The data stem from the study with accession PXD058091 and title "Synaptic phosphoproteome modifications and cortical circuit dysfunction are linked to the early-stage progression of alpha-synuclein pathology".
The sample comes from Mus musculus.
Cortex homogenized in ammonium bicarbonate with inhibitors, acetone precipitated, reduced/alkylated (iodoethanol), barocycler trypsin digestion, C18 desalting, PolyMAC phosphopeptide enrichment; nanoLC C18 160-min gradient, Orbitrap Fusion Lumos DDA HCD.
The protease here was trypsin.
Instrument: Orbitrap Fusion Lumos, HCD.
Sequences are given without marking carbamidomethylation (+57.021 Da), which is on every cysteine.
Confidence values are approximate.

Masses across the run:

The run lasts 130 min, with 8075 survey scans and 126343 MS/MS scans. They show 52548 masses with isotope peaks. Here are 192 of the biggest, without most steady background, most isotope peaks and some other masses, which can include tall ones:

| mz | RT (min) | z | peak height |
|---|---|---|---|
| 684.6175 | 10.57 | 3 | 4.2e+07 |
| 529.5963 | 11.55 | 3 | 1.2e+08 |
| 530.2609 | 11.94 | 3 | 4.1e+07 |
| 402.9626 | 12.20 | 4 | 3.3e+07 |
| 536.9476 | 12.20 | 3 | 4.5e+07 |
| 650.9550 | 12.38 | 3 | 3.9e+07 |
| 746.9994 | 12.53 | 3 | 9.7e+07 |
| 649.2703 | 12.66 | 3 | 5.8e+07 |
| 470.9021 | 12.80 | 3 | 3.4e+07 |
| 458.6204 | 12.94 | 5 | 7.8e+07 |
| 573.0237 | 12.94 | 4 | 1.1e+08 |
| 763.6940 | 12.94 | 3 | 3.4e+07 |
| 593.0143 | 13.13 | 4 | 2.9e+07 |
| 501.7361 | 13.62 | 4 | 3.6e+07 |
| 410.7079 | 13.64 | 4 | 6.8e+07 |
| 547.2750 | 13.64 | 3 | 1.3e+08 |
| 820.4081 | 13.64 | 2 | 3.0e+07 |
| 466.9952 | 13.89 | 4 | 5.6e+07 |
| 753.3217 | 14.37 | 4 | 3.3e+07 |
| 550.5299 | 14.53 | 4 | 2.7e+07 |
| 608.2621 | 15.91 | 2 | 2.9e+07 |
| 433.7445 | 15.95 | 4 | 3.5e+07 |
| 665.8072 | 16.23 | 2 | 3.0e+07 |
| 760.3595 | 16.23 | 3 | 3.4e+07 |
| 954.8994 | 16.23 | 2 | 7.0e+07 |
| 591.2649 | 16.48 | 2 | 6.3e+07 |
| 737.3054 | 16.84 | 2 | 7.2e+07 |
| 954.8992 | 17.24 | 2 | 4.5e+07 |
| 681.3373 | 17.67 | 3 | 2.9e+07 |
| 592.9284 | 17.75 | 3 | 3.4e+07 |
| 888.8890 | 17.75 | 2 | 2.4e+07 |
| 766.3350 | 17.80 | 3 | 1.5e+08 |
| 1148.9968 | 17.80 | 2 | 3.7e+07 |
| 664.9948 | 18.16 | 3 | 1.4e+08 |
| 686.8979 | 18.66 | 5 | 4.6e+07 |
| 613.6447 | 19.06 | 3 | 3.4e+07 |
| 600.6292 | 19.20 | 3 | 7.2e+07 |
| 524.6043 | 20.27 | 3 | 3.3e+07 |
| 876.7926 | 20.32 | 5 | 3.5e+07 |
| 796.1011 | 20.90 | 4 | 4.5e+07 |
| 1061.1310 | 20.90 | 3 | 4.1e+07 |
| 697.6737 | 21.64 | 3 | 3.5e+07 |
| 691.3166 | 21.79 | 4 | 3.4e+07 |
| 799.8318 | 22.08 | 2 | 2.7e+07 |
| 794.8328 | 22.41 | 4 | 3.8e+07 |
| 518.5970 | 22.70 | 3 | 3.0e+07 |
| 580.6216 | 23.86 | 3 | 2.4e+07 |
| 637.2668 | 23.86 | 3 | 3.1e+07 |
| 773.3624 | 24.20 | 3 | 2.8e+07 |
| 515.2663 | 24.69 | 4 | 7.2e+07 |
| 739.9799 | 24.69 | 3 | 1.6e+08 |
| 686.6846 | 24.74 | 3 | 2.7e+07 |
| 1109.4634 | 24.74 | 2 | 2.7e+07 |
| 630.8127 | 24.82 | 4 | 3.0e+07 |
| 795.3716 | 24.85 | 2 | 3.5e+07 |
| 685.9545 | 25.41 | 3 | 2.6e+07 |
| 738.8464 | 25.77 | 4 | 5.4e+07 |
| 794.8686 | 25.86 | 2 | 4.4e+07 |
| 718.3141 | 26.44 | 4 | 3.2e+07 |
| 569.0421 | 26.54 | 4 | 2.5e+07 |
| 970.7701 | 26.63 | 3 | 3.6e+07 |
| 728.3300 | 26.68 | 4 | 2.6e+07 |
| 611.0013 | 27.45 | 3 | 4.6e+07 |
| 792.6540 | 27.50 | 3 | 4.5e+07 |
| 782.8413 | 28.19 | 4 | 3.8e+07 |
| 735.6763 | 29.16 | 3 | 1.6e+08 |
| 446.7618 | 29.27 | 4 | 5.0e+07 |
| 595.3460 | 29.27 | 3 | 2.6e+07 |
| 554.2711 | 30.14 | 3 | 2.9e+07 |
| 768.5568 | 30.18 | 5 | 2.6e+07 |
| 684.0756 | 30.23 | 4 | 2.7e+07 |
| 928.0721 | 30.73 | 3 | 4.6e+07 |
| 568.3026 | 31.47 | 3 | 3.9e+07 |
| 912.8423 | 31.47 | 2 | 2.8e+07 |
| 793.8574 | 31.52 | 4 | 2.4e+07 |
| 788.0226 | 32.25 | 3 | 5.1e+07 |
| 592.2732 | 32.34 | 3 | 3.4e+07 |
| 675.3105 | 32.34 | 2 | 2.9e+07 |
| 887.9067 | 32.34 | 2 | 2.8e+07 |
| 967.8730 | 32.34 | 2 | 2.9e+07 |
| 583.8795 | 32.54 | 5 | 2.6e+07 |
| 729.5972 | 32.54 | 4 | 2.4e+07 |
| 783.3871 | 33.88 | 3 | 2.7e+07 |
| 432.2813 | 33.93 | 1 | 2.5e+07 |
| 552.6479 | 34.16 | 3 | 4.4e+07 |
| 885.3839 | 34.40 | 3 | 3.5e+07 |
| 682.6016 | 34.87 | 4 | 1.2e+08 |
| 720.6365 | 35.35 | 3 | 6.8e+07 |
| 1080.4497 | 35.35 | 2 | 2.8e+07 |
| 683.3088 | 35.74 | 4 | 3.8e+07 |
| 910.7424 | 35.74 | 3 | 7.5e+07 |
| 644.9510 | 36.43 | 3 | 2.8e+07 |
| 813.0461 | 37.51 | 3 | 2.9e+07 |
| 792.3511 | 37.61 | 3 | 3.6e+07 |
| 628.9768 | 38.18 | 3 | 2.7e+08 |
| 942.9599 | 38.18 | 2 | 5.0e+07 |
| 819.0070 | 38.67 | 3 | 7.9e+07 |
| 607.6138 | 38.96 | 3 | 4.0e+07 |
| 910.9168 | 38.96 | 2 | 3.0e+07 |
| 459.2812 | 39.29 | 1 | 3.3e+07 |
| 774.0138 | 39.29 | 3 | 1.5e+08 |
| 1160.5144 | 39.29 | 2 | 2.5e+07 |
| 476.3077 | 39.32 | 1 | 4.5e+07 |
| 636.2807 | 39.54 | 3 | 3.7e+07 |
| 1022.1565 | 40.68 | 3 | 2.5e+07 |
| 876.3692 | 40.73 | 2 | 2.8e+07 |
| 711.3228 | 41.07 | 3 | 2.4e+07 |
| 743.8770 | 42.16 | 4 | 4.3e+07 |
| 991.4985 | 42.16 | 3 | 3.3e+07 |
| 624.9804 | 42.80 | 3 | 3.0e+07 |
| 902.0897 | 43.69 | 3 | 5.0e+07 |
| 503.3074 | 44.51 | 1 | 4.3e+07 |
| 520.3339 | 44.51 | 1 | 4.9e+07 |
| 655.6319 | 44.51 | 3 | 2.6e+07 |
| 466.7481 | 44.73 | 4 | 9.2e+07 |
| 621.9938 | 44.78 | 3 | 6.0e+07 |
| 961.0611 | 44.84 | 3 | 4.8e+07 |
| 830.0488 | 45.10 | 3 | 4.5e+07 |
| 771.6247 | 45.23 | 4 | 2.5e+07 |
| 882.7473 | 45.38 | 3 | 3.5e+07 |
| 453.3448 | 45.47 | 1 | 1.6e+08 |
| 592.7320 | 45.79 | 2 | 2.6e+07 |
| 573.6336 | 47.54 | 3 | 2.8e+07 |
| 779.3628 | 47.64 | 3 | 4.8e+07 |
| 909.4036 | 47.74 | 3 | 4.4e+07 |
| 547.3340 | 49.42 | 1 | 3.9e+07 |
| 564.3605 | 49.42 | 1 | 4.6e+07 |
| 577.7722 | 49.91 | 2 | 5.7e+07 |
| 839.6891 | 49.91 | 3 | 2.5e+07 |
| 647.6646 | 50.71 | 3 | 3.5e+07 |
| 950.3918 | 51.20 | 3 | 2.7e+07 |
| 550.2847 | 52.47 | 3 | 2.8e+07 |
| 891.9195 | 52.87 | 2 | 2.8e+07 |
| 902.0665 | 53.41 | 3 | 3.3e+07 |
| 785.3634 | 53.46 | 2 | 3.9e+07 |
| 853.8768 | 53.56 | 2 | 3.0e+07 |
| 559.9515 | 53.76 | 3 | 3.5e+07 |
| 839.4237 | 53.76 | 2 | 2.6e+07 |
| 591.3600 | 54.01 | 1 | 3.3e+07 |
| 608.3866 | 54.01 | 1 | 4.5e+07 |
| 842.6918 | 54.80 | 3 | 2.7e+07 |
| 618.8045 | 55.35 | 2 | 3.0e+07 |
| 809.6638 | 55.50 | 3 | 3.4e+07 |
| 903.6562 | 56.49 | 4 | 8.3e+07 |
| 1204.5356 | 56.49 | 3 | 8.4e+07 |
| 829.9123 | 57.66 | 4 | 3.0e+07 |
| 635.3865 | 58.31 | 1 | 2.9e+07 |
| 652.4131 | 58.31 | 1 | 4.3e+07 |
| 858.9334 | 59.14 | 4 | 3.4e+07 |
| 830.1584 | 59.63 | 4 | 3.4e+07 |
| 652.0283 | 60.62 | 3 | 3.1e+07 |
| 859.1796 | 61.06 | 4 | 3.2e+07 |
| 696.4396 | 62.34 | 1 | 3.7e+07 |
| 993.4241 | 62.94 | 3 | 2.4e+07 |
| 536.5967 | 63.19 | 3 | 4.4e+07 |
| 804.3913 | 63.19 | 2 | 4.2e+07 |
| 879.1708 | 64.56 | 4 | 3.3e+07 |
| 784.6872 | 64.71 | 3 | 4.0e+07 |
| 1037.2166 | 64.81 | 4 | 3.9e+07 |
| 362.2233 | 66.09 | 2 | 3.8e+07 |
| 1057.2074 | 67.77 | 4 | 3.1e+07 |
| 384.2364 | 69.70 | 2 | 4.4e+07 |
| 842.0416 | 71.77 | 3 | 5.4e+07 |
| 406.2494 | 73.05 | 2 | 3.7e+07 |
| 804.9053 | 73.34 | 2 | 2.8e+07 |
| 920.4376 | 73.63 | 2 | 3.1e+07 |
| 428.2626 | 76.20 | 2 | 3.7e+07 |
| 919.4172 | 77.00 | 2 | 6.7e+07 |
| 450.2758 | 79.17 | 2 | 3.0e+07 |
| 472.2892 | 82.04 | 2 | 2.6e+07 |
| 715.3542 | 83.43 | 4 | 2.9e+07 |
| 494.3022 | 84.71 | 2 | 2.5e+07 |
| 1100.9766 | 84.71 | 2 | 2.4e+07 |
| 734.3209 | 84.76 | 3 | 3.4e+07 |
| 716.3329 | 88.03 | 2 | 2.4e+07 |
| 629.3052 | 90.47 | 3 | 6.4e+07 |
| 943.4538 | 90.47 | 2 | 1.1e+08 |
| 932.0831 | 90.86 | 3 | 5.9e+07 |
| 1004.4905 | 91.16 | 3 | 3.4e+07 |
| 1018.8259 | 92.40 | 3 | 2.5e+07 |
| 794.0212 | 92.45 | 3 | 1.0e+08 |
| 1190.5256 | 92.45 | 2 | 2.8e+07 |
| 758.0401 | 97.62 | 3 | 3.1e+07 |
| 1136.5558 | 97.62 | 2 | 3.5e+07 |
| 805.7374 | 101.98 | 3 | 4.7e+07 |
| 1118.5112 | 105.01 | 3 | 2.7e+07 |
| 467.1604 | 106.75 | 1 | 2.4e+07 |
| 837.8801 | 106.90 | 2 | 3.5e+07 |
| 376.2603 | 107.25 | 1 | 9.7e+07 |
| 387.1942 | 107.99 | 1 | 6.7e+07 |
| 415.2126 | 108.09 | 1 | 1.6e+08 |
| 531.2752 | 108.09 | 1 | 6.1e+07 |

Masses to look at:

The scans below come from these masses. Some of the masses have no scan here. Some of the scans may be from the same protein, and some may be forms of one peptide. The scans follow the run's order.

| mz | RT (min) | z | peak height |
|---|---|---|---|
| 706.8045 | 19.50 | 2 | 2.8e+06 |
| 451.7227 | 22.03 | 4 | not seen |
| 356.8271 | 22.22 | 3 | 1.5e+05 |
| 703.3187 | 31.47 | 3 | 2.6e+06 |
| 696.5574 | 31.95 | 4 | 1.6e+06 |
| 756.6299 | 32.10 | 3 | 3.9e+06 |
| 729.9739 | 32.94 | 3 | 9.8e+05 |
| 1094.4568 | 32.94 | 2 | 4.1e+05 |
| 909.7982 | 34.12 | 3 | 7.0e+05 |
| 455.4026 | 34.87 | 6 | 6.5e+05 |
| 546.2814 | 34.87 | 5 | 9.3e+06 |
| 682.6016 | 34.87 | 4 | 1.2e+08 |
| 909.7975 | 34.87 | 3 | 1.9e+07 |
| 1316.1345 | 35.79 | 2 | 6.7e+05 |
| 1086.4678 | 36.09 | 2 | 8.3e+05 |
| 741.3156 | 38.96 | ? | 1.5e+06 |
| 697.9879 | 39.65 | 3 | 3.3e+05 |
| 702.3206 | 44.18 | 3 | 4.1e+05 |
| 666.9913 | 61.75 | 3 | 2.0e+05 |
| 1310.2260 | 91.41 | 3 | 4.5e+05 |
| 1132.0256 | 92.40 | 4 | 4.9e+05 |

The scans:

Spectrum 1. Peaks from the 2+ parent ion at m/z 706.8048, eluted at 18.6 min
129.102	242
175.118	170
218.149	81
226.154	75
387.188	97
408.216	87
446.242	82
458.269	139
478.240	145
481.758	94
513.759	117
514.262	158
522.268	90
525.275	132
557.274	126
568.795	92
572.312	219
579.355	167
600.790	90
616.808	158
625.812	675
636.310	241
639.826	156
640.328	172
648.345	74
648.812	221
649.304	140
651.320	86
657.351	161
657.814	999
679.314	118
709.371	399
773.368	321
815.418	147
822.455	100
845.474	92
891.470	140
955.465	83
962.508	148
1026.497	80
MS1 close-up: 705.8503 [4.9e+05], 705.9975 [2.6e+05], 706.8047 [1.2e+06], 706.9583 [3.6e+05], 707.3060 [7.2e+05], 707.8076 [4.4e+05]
Peaks accounted for:
y1: 175.12
y4: 522.27
y5: 636.31
y6: 773.37
y6++: 387.19
y4-CH4SO: 458.27
y5-CH4SO: 572.31
y6-CH4SO: 709.37
y7-CH4SO: 822.46
y8-H3PO4: 955.47
y8-H3PO4++: 478.24
y9-H3PO4++: 513.76
y10-H3PO4++: 557.27
y11-H3PO4++: 600.79
b8-H3PO4: 679.31
precursor-H3PO4++: 657.81
ID: GGSSAS[Phospho]LHNSLM[Oxidation]R (prob. 0.99)

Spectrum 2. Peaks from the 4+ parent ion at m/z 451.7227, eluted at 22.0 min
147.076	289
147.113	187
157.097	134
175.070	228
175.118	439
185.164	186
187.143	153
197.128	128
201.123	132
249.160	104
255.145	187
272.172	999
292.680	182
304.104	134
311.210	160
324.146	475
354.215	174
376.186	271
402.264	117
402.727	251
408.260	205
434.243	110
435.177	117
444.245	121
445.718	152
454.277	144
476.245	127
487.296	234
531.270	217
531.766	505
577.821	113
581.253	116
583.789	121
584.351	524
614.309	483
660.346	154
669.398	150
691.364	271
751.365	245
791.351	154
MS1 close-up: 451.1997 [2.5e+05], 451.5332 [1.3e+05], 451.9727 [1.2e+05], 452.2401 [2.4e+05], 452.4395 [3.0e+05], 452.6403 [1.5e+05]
Peaks accounted for:
y1: 175.12
y2: 272.17
y4: 487.30
y5: 584.35
y5++: 292.68
y2-NH3: 255.15
ID: S[Phospho]PTAGDKDGPTLPSKPR (prob. 0.75); else SPT[Phospho]AGDKDGPTLPSKPR (prob. 0.10); else SPTAGDKDGPT[Phospho]LPSKPR (prob. 0.05)
Localization is not certain.

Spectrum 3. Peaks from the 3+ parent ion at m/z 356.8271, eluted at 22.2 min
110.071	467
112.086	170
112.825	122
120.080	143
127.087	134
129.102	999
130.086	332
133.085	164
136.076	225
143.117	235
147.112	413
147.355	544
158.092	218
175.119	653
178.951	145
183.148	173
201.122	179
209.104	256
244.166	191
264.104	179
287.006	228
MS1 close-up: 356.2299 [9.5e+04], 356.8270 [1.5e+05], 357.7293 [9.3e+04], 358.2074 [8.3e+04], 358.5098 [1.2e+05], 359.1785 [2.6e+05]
Peaks accounted for: no assignments
ID: unassigned

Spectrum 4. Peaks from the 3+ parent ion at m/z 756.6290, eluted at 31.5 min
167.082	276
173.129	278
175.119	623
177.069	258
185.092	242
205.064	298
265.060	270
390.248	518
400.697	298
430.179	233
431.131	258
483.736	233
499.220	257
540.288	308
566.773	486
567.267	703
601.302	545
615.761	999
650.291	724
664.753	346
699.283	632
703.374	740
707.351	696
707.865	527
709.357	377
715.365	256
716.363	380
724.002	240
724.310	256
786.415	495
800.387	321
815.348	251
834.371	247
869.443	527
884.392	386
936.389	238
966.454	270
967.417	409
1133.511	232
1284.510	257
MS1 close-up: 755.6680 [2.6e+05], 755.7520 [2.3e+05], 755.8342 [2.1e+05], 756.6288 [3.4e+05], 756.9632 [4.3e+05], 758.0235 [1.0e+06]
Peaks accounted for:
y1: 175.12
y3: 390.25
y6: 703.37
y8: 967.42
b2: 205.06
y8-H3PO4: 869.44
y12-H3PO4++: 699.28
a2: 177.07
ID: M[Oxidation]GPSSSPIPS[Phospho]PS[Phospho]PS[Phospho]PTDSKR (prob. 0.75)

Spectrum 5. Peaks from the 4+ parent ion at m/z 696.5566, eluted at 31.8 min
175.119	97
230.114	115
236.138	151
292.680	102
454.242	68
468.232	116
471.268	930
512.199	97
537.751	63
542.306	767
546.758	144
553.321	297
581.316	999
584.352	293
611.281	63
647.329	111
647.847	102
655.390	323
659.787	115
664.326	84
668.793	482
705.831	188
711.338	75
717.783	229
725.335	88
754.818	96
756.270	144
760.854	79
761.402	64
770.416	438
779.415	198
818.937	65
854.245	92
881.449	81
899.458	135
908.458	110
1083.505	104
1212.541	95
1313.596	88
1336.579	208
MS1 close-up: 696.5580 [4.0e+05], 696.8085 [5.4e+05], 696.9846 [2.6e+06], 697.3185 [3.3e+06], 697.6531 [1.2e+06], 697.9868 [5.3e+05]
Peaks accounted for:
y1: 175.12
y5: 584.35
y5++: 292.68
y15++: 770.42
y16++: 818.94
b2: 230.11
y15-H2O++: 761.40
ID: TQNSCMEES[Phospho]PTAGDKDGPTLPSKPR (prob. 0.30); else TQNS[Phospho]CMEESPTAGDKDGPTLPSKPR (prob. 0.25)
Localization is not certain.

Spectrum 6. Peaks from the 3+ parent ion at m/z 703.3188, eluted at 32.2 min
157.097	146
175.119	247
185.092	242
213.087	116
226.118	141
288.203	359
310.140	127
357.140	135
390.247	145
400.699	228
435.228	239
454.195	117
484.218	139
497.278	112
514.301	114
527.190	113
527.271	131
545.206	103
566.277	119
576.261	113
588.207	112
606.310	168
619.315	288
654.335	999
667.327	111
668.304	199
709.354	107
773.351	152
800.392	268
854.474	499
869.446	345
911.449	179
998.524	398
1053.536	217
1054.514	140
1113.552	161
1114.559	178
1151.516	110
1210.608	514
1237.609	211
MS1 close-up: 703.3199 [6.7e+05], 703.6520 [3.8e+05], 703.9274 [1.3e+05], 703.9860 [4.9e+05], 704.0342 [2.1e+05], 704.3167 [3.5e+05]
Peaks accounted for:
y1: 175.12
y3: 390.25
y8++: 484.22
y10: 1151.52
y10++: 576.26
y12++: 668.30
b8: 773.35
y8-H3PO4: 869.45
y8-H3PO4++: 435.23
y10-H3PO4: 1053.54
y10-H3PO4++: 527.27
y12-H3PO4++: 619.32
b6-H2O: 545.21
b8-CH4SO: 709.35
ID: M[Oxidation]GPSSSPIPSPSPS[Phospho]PTDSKR (prob. 0.75); else M[Oxidation]GPSSSPIPSPSPSPT[Phospho]DSKR (prob. 0.15)
Localization is not certain.

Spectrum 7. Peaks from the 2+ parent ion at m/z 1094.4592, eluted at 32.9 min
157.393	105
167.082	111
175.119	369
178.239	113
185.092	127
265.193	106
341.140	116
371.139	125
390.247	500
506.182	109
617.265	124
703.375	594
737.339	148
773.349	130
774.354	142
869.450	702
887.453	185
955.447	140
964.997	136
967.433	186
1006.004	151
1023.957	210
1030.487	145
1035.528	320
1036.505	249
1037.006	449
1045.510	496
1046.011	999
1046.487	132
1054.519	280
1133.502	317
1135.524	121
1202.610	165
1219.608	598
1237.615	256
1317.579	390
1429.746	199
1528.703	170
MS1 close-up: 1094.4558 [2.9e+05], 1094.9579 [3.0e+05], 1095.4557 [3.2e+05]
Peaks accounted for:
y1: 175.12
y3: 390.25
y6: 703.38
y8: 967.43
b8: 773.35
y8-H3PO4: 869.45
y10-H3PO4: 1133.50
y12-H3PO4: 1317.58
b4-H2O: 371.14
ID: M[Oxidation]GPSSSPIPSPS[Phospho]PS[Phospho]PTDSKR (prob. 0.85)

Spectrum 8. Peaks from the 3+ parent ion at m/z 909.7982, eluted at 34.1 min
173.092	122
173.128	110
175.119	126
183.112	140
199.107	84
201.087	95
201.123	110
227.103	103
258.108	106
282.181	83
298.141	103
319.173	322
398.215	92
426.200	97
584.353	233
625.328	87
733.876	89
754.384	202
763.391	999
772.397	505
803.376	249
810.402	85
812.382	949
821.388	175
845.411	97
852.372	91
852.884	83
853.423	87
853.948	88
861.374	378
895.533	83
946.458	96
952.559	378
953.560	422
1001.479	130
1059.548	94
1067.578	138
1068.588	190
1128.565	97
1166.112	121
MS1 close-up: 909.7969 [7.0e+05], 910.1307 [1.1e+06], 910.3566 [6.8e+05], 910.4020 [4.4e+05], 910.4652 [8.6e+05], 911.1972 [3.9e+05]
Peaks accounted for:
y1: 175.12
y5: 584.35
y8: 895.53
y9: 952.56
y10: 1067.58
b2: 201.12
b2-H2O: 183.11
b3-H2O: 282.18
a2: 173.13
y9 13C: 953.56
ID: VTVPEAQAKS[Phospho]PTAGDKDGPTLPSKPR (prob. 0.50); else VTVPEAQAKSPT[Phospho]AGDKDGPTLPSKPR (prob. 0.10)
Localization is not certain.

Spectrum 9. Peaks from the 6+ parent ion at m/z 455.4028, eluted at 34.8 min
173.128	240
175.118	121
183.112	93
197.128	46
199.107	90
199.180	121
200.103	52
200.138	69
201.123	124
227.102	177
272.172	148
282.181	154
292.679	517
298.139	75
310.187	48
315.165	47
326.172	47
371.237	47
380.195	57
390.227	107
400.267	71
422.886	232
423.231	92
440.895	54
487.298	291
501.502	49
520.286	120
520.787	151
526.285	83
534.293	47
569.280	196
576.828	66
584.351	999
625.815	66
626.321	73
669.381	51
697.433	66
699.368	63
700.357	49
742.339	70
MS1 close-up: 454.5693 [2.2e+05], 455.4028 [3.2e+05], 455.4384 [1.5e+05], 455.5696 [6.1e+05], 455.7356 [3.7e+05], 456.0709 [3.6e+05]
Peaks accounted for:
y1: 175.12
y2: 272.17
y3: 400.27
y4: 487.30
y5: 584.35
y5++: 292.68
y6: 697.43
y10++: 534.29
b2: 201.12
b5: 526.29
b2-H2O: 183.11
b3-H2O: 282.18
a2: 173.13
int(VP): 197.13
int(PT): 199.11
int(AQ): 200.10
int(AK): 200.14
int(PE): 227.10
int(PEA): 298.14
int(VPE): 326.17
ID: VTVPEAQAKS[Phospho]PTAGDKDGPTLPSKPR (prob. 0.70); else VTVPEAQAKSPT[Phospho]AGDKDGPTLPSKPR (prob. 0.10)
Localization is not certain.

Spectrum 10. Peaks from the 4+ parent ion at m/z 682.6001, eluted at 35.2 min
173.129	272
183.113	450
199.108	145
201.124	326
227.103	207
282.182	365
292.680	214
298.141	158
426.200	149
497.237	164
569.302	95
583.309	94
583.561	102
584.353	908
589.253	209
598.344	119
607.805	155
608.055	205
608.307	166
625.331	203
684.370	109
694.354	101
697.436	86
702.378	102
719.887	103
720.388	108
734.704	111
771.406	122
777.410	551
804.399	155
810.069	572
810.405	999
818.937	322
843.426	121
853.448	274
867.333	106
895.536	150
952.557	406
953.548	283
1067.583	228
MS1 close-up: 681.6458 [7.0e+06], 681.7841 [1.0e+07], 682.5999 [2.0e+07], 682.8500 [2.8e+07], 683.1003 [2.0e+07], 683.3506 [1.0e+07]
Peaks accounted for:
y5: 584.35
y5++: 292.68
y6: 697.44
y8: 895.54
y9: 952.56
y10: 1067.58
y11++: 598.34
y13++: 684.37
y14++: 719.89
y16++: 818.94
y21+++: 734.70
y23+++: 810.07
y23++++: 607.81
b2: 201.12
y17-H3PO4++: 853.45
b2-H2O: 183.11
b3-H2O: 282.18
a2: 173.13
int(PT): 199.11
int(PE): 227.10
int(PEA): 298.14
int(PEAQ): 426.20
int(PEAQA): 497.24
int(PEAQAK): 625.33
y23++++ 13C: 608.06
y23++++ 13C2: 608.31
y14++ 13C: 720.39
y23+++ 13C: 810.41
ID: VTVPEAQAKS[Phospho]PTAGDKDGPTLPSKPR (prob. 0.98)

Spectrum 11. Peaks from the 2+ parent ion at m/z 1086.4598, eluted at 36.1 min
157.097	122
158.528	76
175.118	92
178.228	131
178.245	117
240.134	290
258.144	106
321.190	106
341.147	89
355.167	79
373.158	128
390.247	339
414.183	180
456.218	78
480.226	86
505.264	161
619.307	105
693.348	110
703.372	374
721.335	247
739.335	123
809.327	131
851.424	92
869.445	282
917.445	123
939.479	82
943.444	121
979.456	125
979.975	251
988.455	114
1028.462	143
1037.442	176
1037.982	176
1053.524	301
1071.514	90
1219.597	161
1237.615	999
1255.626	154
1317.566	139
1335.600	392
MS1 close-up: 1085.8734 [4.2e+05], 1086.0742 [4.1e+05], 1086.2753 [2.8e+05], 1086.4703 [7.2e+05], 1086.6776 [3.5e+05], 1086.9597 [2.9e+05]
Peaks accounted for:
y1: 175.12
y3: 390.25
y4: 505.26
y6: 703.37
y12: 1335.60
b4: 373.16
y8-H3PO4: 869.45
y9-NH3: 1037.44
y10-H3PO4: 1053.52
y12-H3PO4: 1237.62
y12-H2O: 1317.57
y12-H3PO4++: 619.31
y18-H3PO4++: 943.44
b8-H3PO4: 739.34
ID: MGPSSS[Phospho]PIPSPSPS[Phospho]PTDSKR (prob. 0.40); else MGPSS[Phospho]SPIPSPSPS[Phospho]PTDSKR (prob. 0.30); else MGPS[Phospho]SSPIPSPSPS[Phospho]PTDSKR (prob. 0.15)
Localization is not certain.

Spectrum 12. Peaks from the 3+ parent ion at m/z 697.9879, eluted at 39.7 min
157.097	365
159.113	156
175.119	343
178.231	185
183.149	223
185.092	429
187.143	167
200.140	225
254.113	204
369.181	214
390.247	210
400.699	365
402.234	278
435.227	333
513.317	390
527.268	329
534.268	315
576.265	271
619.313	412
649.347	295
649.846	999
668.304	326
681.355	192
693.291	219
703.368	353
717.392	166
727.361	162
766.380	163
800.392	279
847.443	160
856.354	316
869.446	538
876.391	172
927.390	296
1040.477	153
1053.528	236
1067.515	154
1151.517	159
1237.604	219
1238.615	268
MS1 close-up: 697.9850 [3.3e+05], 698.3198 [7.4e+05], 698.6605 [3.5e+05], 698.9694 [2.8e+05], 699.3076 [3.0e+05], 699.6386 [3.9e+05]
Relative to scan 7, the neutral mass is about 95.96 Da lighter. Recurring here: that scan's y1, y3 and y6.
Peaks accounted for:
y1: 175.12
y3: 390.25
y6: 703.37
y10: 1151.52
y10++: 576.27
y12++: 668.30
y8-H3PO4: 869.45
y8-H3PO4++: 435.23
y10-H3PO4: 1053.53
y10-H3PO4++: 527.27
y12-H3PO4: 1237.60
y12-H3PO4++: 619.31
int(PSPS): 369.18
y12-H3PO4 13C: 1238.62
ID: MGPSSSPIPSPSPS[Phospho]PTDSKR (prob. 0.90)

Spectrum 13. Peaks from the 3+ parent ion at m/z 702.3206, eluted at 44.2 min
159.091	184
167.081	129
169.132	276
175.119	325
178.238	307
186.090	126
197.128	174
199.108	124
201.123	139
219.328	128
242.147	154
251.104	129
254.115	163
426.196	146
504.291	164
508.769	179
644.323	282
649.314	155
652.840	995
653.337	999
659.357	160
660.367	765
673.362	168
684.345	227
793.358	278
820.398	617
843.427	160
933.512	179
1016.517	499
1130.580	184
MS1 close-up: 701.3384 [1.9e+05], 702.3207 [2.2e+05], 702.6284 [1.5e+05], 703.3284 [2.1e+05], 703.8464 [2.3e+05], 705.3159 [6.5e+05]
Peaks accounted for:
y1: 175.12
y6: 660.37
y7: 820.40
y9: 1016.52
y9++: 508.77
b2: 186.09
b9-H3PO4: 793.36
ID: GQDGS[Phospho]PTPAPTPVCPSTSLR (prob. 0.50); else GQDGSPT[Phospho]PAPTPVCPSTSLR (prob. 0.35); else GQDGSPTPAPT[Phospho]PVCPSTSLR (prob. 0.05)
Localization is not certain.

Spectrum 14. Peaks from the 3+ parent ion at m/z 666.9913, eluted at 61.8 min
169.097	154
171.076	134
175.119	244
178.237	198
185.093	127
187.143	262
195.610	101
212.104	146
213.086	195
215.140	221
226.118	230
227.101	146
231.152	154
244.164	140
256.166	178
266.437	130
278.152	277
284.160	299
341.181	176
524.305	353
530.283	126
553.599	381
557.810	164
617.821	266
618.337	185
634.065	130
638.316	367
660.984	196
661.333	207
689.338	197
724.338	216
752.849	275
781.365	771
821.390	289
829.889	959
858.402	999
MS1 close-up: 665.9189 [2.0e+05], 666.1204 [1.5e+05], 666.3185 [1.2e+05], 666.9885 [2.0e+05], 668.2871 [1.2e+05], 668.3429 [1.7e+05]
Peaks accounted for:
y1: 175.12
y9++: 530.28
y11++: 638.32
y14++: 752.85
y15++: 781.37
y16++: 829.89
y17++: 858.40
b2: 171.08
b3: 284.16
b4: 341.18
a3: 256.17
precursor-H2O+++: 660.98
int(GPG): 212.10
ID: [Acetyl]-AGLGPGGGDSEGGPRPLFCR (prob. 0.90)

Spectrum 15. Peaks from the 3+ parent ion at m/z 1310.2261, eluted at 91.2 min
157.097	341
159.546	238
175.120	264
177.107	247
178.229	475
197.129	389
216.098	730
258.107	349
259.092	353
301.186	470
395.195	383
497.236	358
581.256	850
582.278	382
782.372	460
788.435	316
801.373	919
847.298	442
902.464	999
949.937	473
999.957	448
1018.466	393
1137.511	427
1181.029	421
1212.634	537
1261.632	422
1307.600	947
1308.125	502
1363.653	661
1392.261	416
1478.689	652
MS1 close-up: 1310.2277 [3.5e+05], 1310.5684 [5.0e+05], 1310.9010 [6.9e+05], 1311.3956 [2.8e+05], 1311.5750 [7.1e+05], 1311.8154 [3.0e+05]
Peaks accounted for:
y6: 788.44
y7: 902.46
y11: 1363.65
y12: 1478.69
y16++: 949.94
y19++: 1137.51
y20++: 1181.03
y23++: 1307.60
b2: 216.10
b7: 847.30
ID: SQEDEEEISTS[Phospho]PGVSEFVSDAFDTCSLNQEDLRK (prob. 0.55); else SQEDEEEIS[Phospho]TSPGVSEFVSDAFDTCSLNQEDLRK (prob. 0.25); else SQEDEEEIST[Phospho]SPGVSEFVSDAFDTCSLNQEDLRK (prob. 0.10)
Localization is not certain.

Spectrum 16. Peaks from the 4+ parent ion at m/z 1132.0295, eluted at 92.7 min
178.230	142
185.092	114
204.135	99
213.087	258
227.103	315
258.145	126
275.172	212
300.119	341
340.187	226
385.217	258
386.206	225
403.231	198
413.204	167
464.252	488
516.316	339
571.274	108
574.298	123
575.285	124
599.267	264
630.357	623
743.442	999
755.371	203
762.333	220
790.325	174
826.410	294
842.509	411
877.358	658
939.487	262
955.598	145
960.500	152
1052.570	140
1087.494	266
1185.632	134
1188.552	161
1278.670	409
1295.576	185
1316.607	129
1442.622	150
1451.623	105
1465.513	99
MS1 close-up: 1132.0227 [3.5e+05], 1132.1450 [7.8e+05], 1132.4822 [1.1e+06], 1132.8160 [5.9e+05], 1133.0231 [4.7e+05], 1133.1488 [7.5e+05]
Peaks accounted for:
y2: 204.14
y4: 464.25
y6: 755.37
y7: 826.41
y8: 939.49
y9: 1052.57
y11: 1278.67
b11: 1295.58
b12: 1442.62
y5-NH3: 575.29
int(PEI): 340.19
ID: ITDFGMCKENVFPGSTTRTFCGT[Phospho]PDYIAPEIIAYQPYGK (prob. 0.25); else ITDFGMCKENVFPGS[Phospho]TTRTFCGTPDYIAPEIIAYQPYGK (prob. 0.10); else ITDFGMCKENVFPGSTTRT[Phospho]FCGTPDYIAPEIIAYQPYGK (prob. 0.05); else ITDFGMCKENVFPGST[Phospho]TRTFCGTPDYIAPEIIAYQPYGK (prob. 0.05)
Localization is not certain.

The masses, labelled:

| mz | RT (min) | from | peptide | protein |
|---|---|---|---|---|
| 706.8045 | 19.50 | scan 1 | GGSSAS[Phospho]LHNSLM[Oxidation]R | Slc24a2 |
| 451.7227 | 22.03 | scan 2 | S[Phospho]PTAGDKDGPTLPSKPR (site uncertain) | Slc24a2 |
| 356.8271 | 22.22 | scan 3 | not assigned | - |
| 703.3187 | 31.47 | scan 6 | M[Oxidation]GPSSSPIPSPSPS[Phospho]PTDSKR (site uncertain) | Prkcg |
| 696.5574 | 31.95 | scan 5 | TQNSCMEES[Phospho]PTAGDKDGPTLPSKPR (only a guess) | a variant or close relative of Slc24a2, if the peptide is right |
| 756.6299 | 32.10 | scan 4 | M[Oxidation]GPSSSPIPS[Phospho]PS[Phospho]PS[Phospho]PTDSKR (uncertain) | Prkcg, if the peptide is right |
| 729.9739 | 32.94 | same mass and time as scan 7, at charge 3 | M[Oxidation]GPSSSPIPSPS[Phospho]PS[Phospho]PTDSKR | Prkcg |
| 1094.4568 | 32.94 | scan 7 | M[Oxidation]GPSSSPIPSPS[Phospho]PS[Phospho]PTDSKR | Prkcg |
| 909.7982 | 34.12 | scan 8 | VTVPEAQAKS[Phospho]PTAGDKDGPTLPSKPR (only a guess) | Slc24a2, if the peptide is right |
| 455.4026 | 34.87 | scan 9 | VTVPEAQAKS[Phospho]PTAGDKDGPTLPSKPR (site uncertain) | Slc24a2 |
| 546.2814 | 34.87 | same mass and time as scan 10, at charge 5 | VTVPEAQAKS[Phospho]PTAGDKDGPTLPSKPR | Slc24a2 |
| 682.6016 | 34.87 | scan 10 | VTVPEAQAKS[Phospho]PTAGDKDGPTLPSKPR | Slc24a2 |
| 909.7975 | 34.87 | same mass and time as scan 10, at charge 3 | VTVPEAQAKS[Phospho]PTAGDKDGPTLPSKPR | Slc24a2 |
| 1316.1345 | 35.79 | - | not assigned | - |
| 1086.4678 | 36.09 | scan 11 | MGPSSS[Phospho]PIPSPSPS[Phospho]PTDSKR (site uncertain) | Prkcg |
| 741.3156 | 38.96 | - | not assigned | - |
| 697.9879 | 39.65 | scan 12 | MGPSSSPIPSPSPS[Phospho]PTDSKR | Prkcg |
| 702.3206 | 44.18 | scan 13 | GQDGS[Phospho]PTPAPTPVCPSTSLR (site uncertain) | Cul9 |
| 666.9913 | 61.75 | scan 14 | [Acetyl]-AGLGPGGGDSEGGPRPLFCR | Prkcg |
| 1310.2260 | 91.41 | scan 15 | SQEDEEEISTS[Phospho]PGVSEFVSDAFDTCSLNQEDLRK (site uncertain) | Syap1 |
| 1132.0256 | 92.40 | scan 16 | ITDFGMCKENVFPGSTTRTFCGT[Phospho]PDYIAPEIIAYQPYGK (only a guess) | Prkcg, if the peptide is right |

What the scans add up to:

- Scans 1, 2, 9 and 10: 3 peptides of Sodium/potassium/calcium exchanger 2 (Slc24a2, Q8BUN9). These scans cover residues 303-328 and 332-344 of its 666 residues. Scans 5 and 8 may belong here too.
- Scans 6, 7, 11, 12 and 14: 2 peptides of Protein kinase C gamma type (Prkcg, P63318). These scans cover residues 2-21 and 317-336 of its 697 residues. Scans 4 and 16 may belong here too.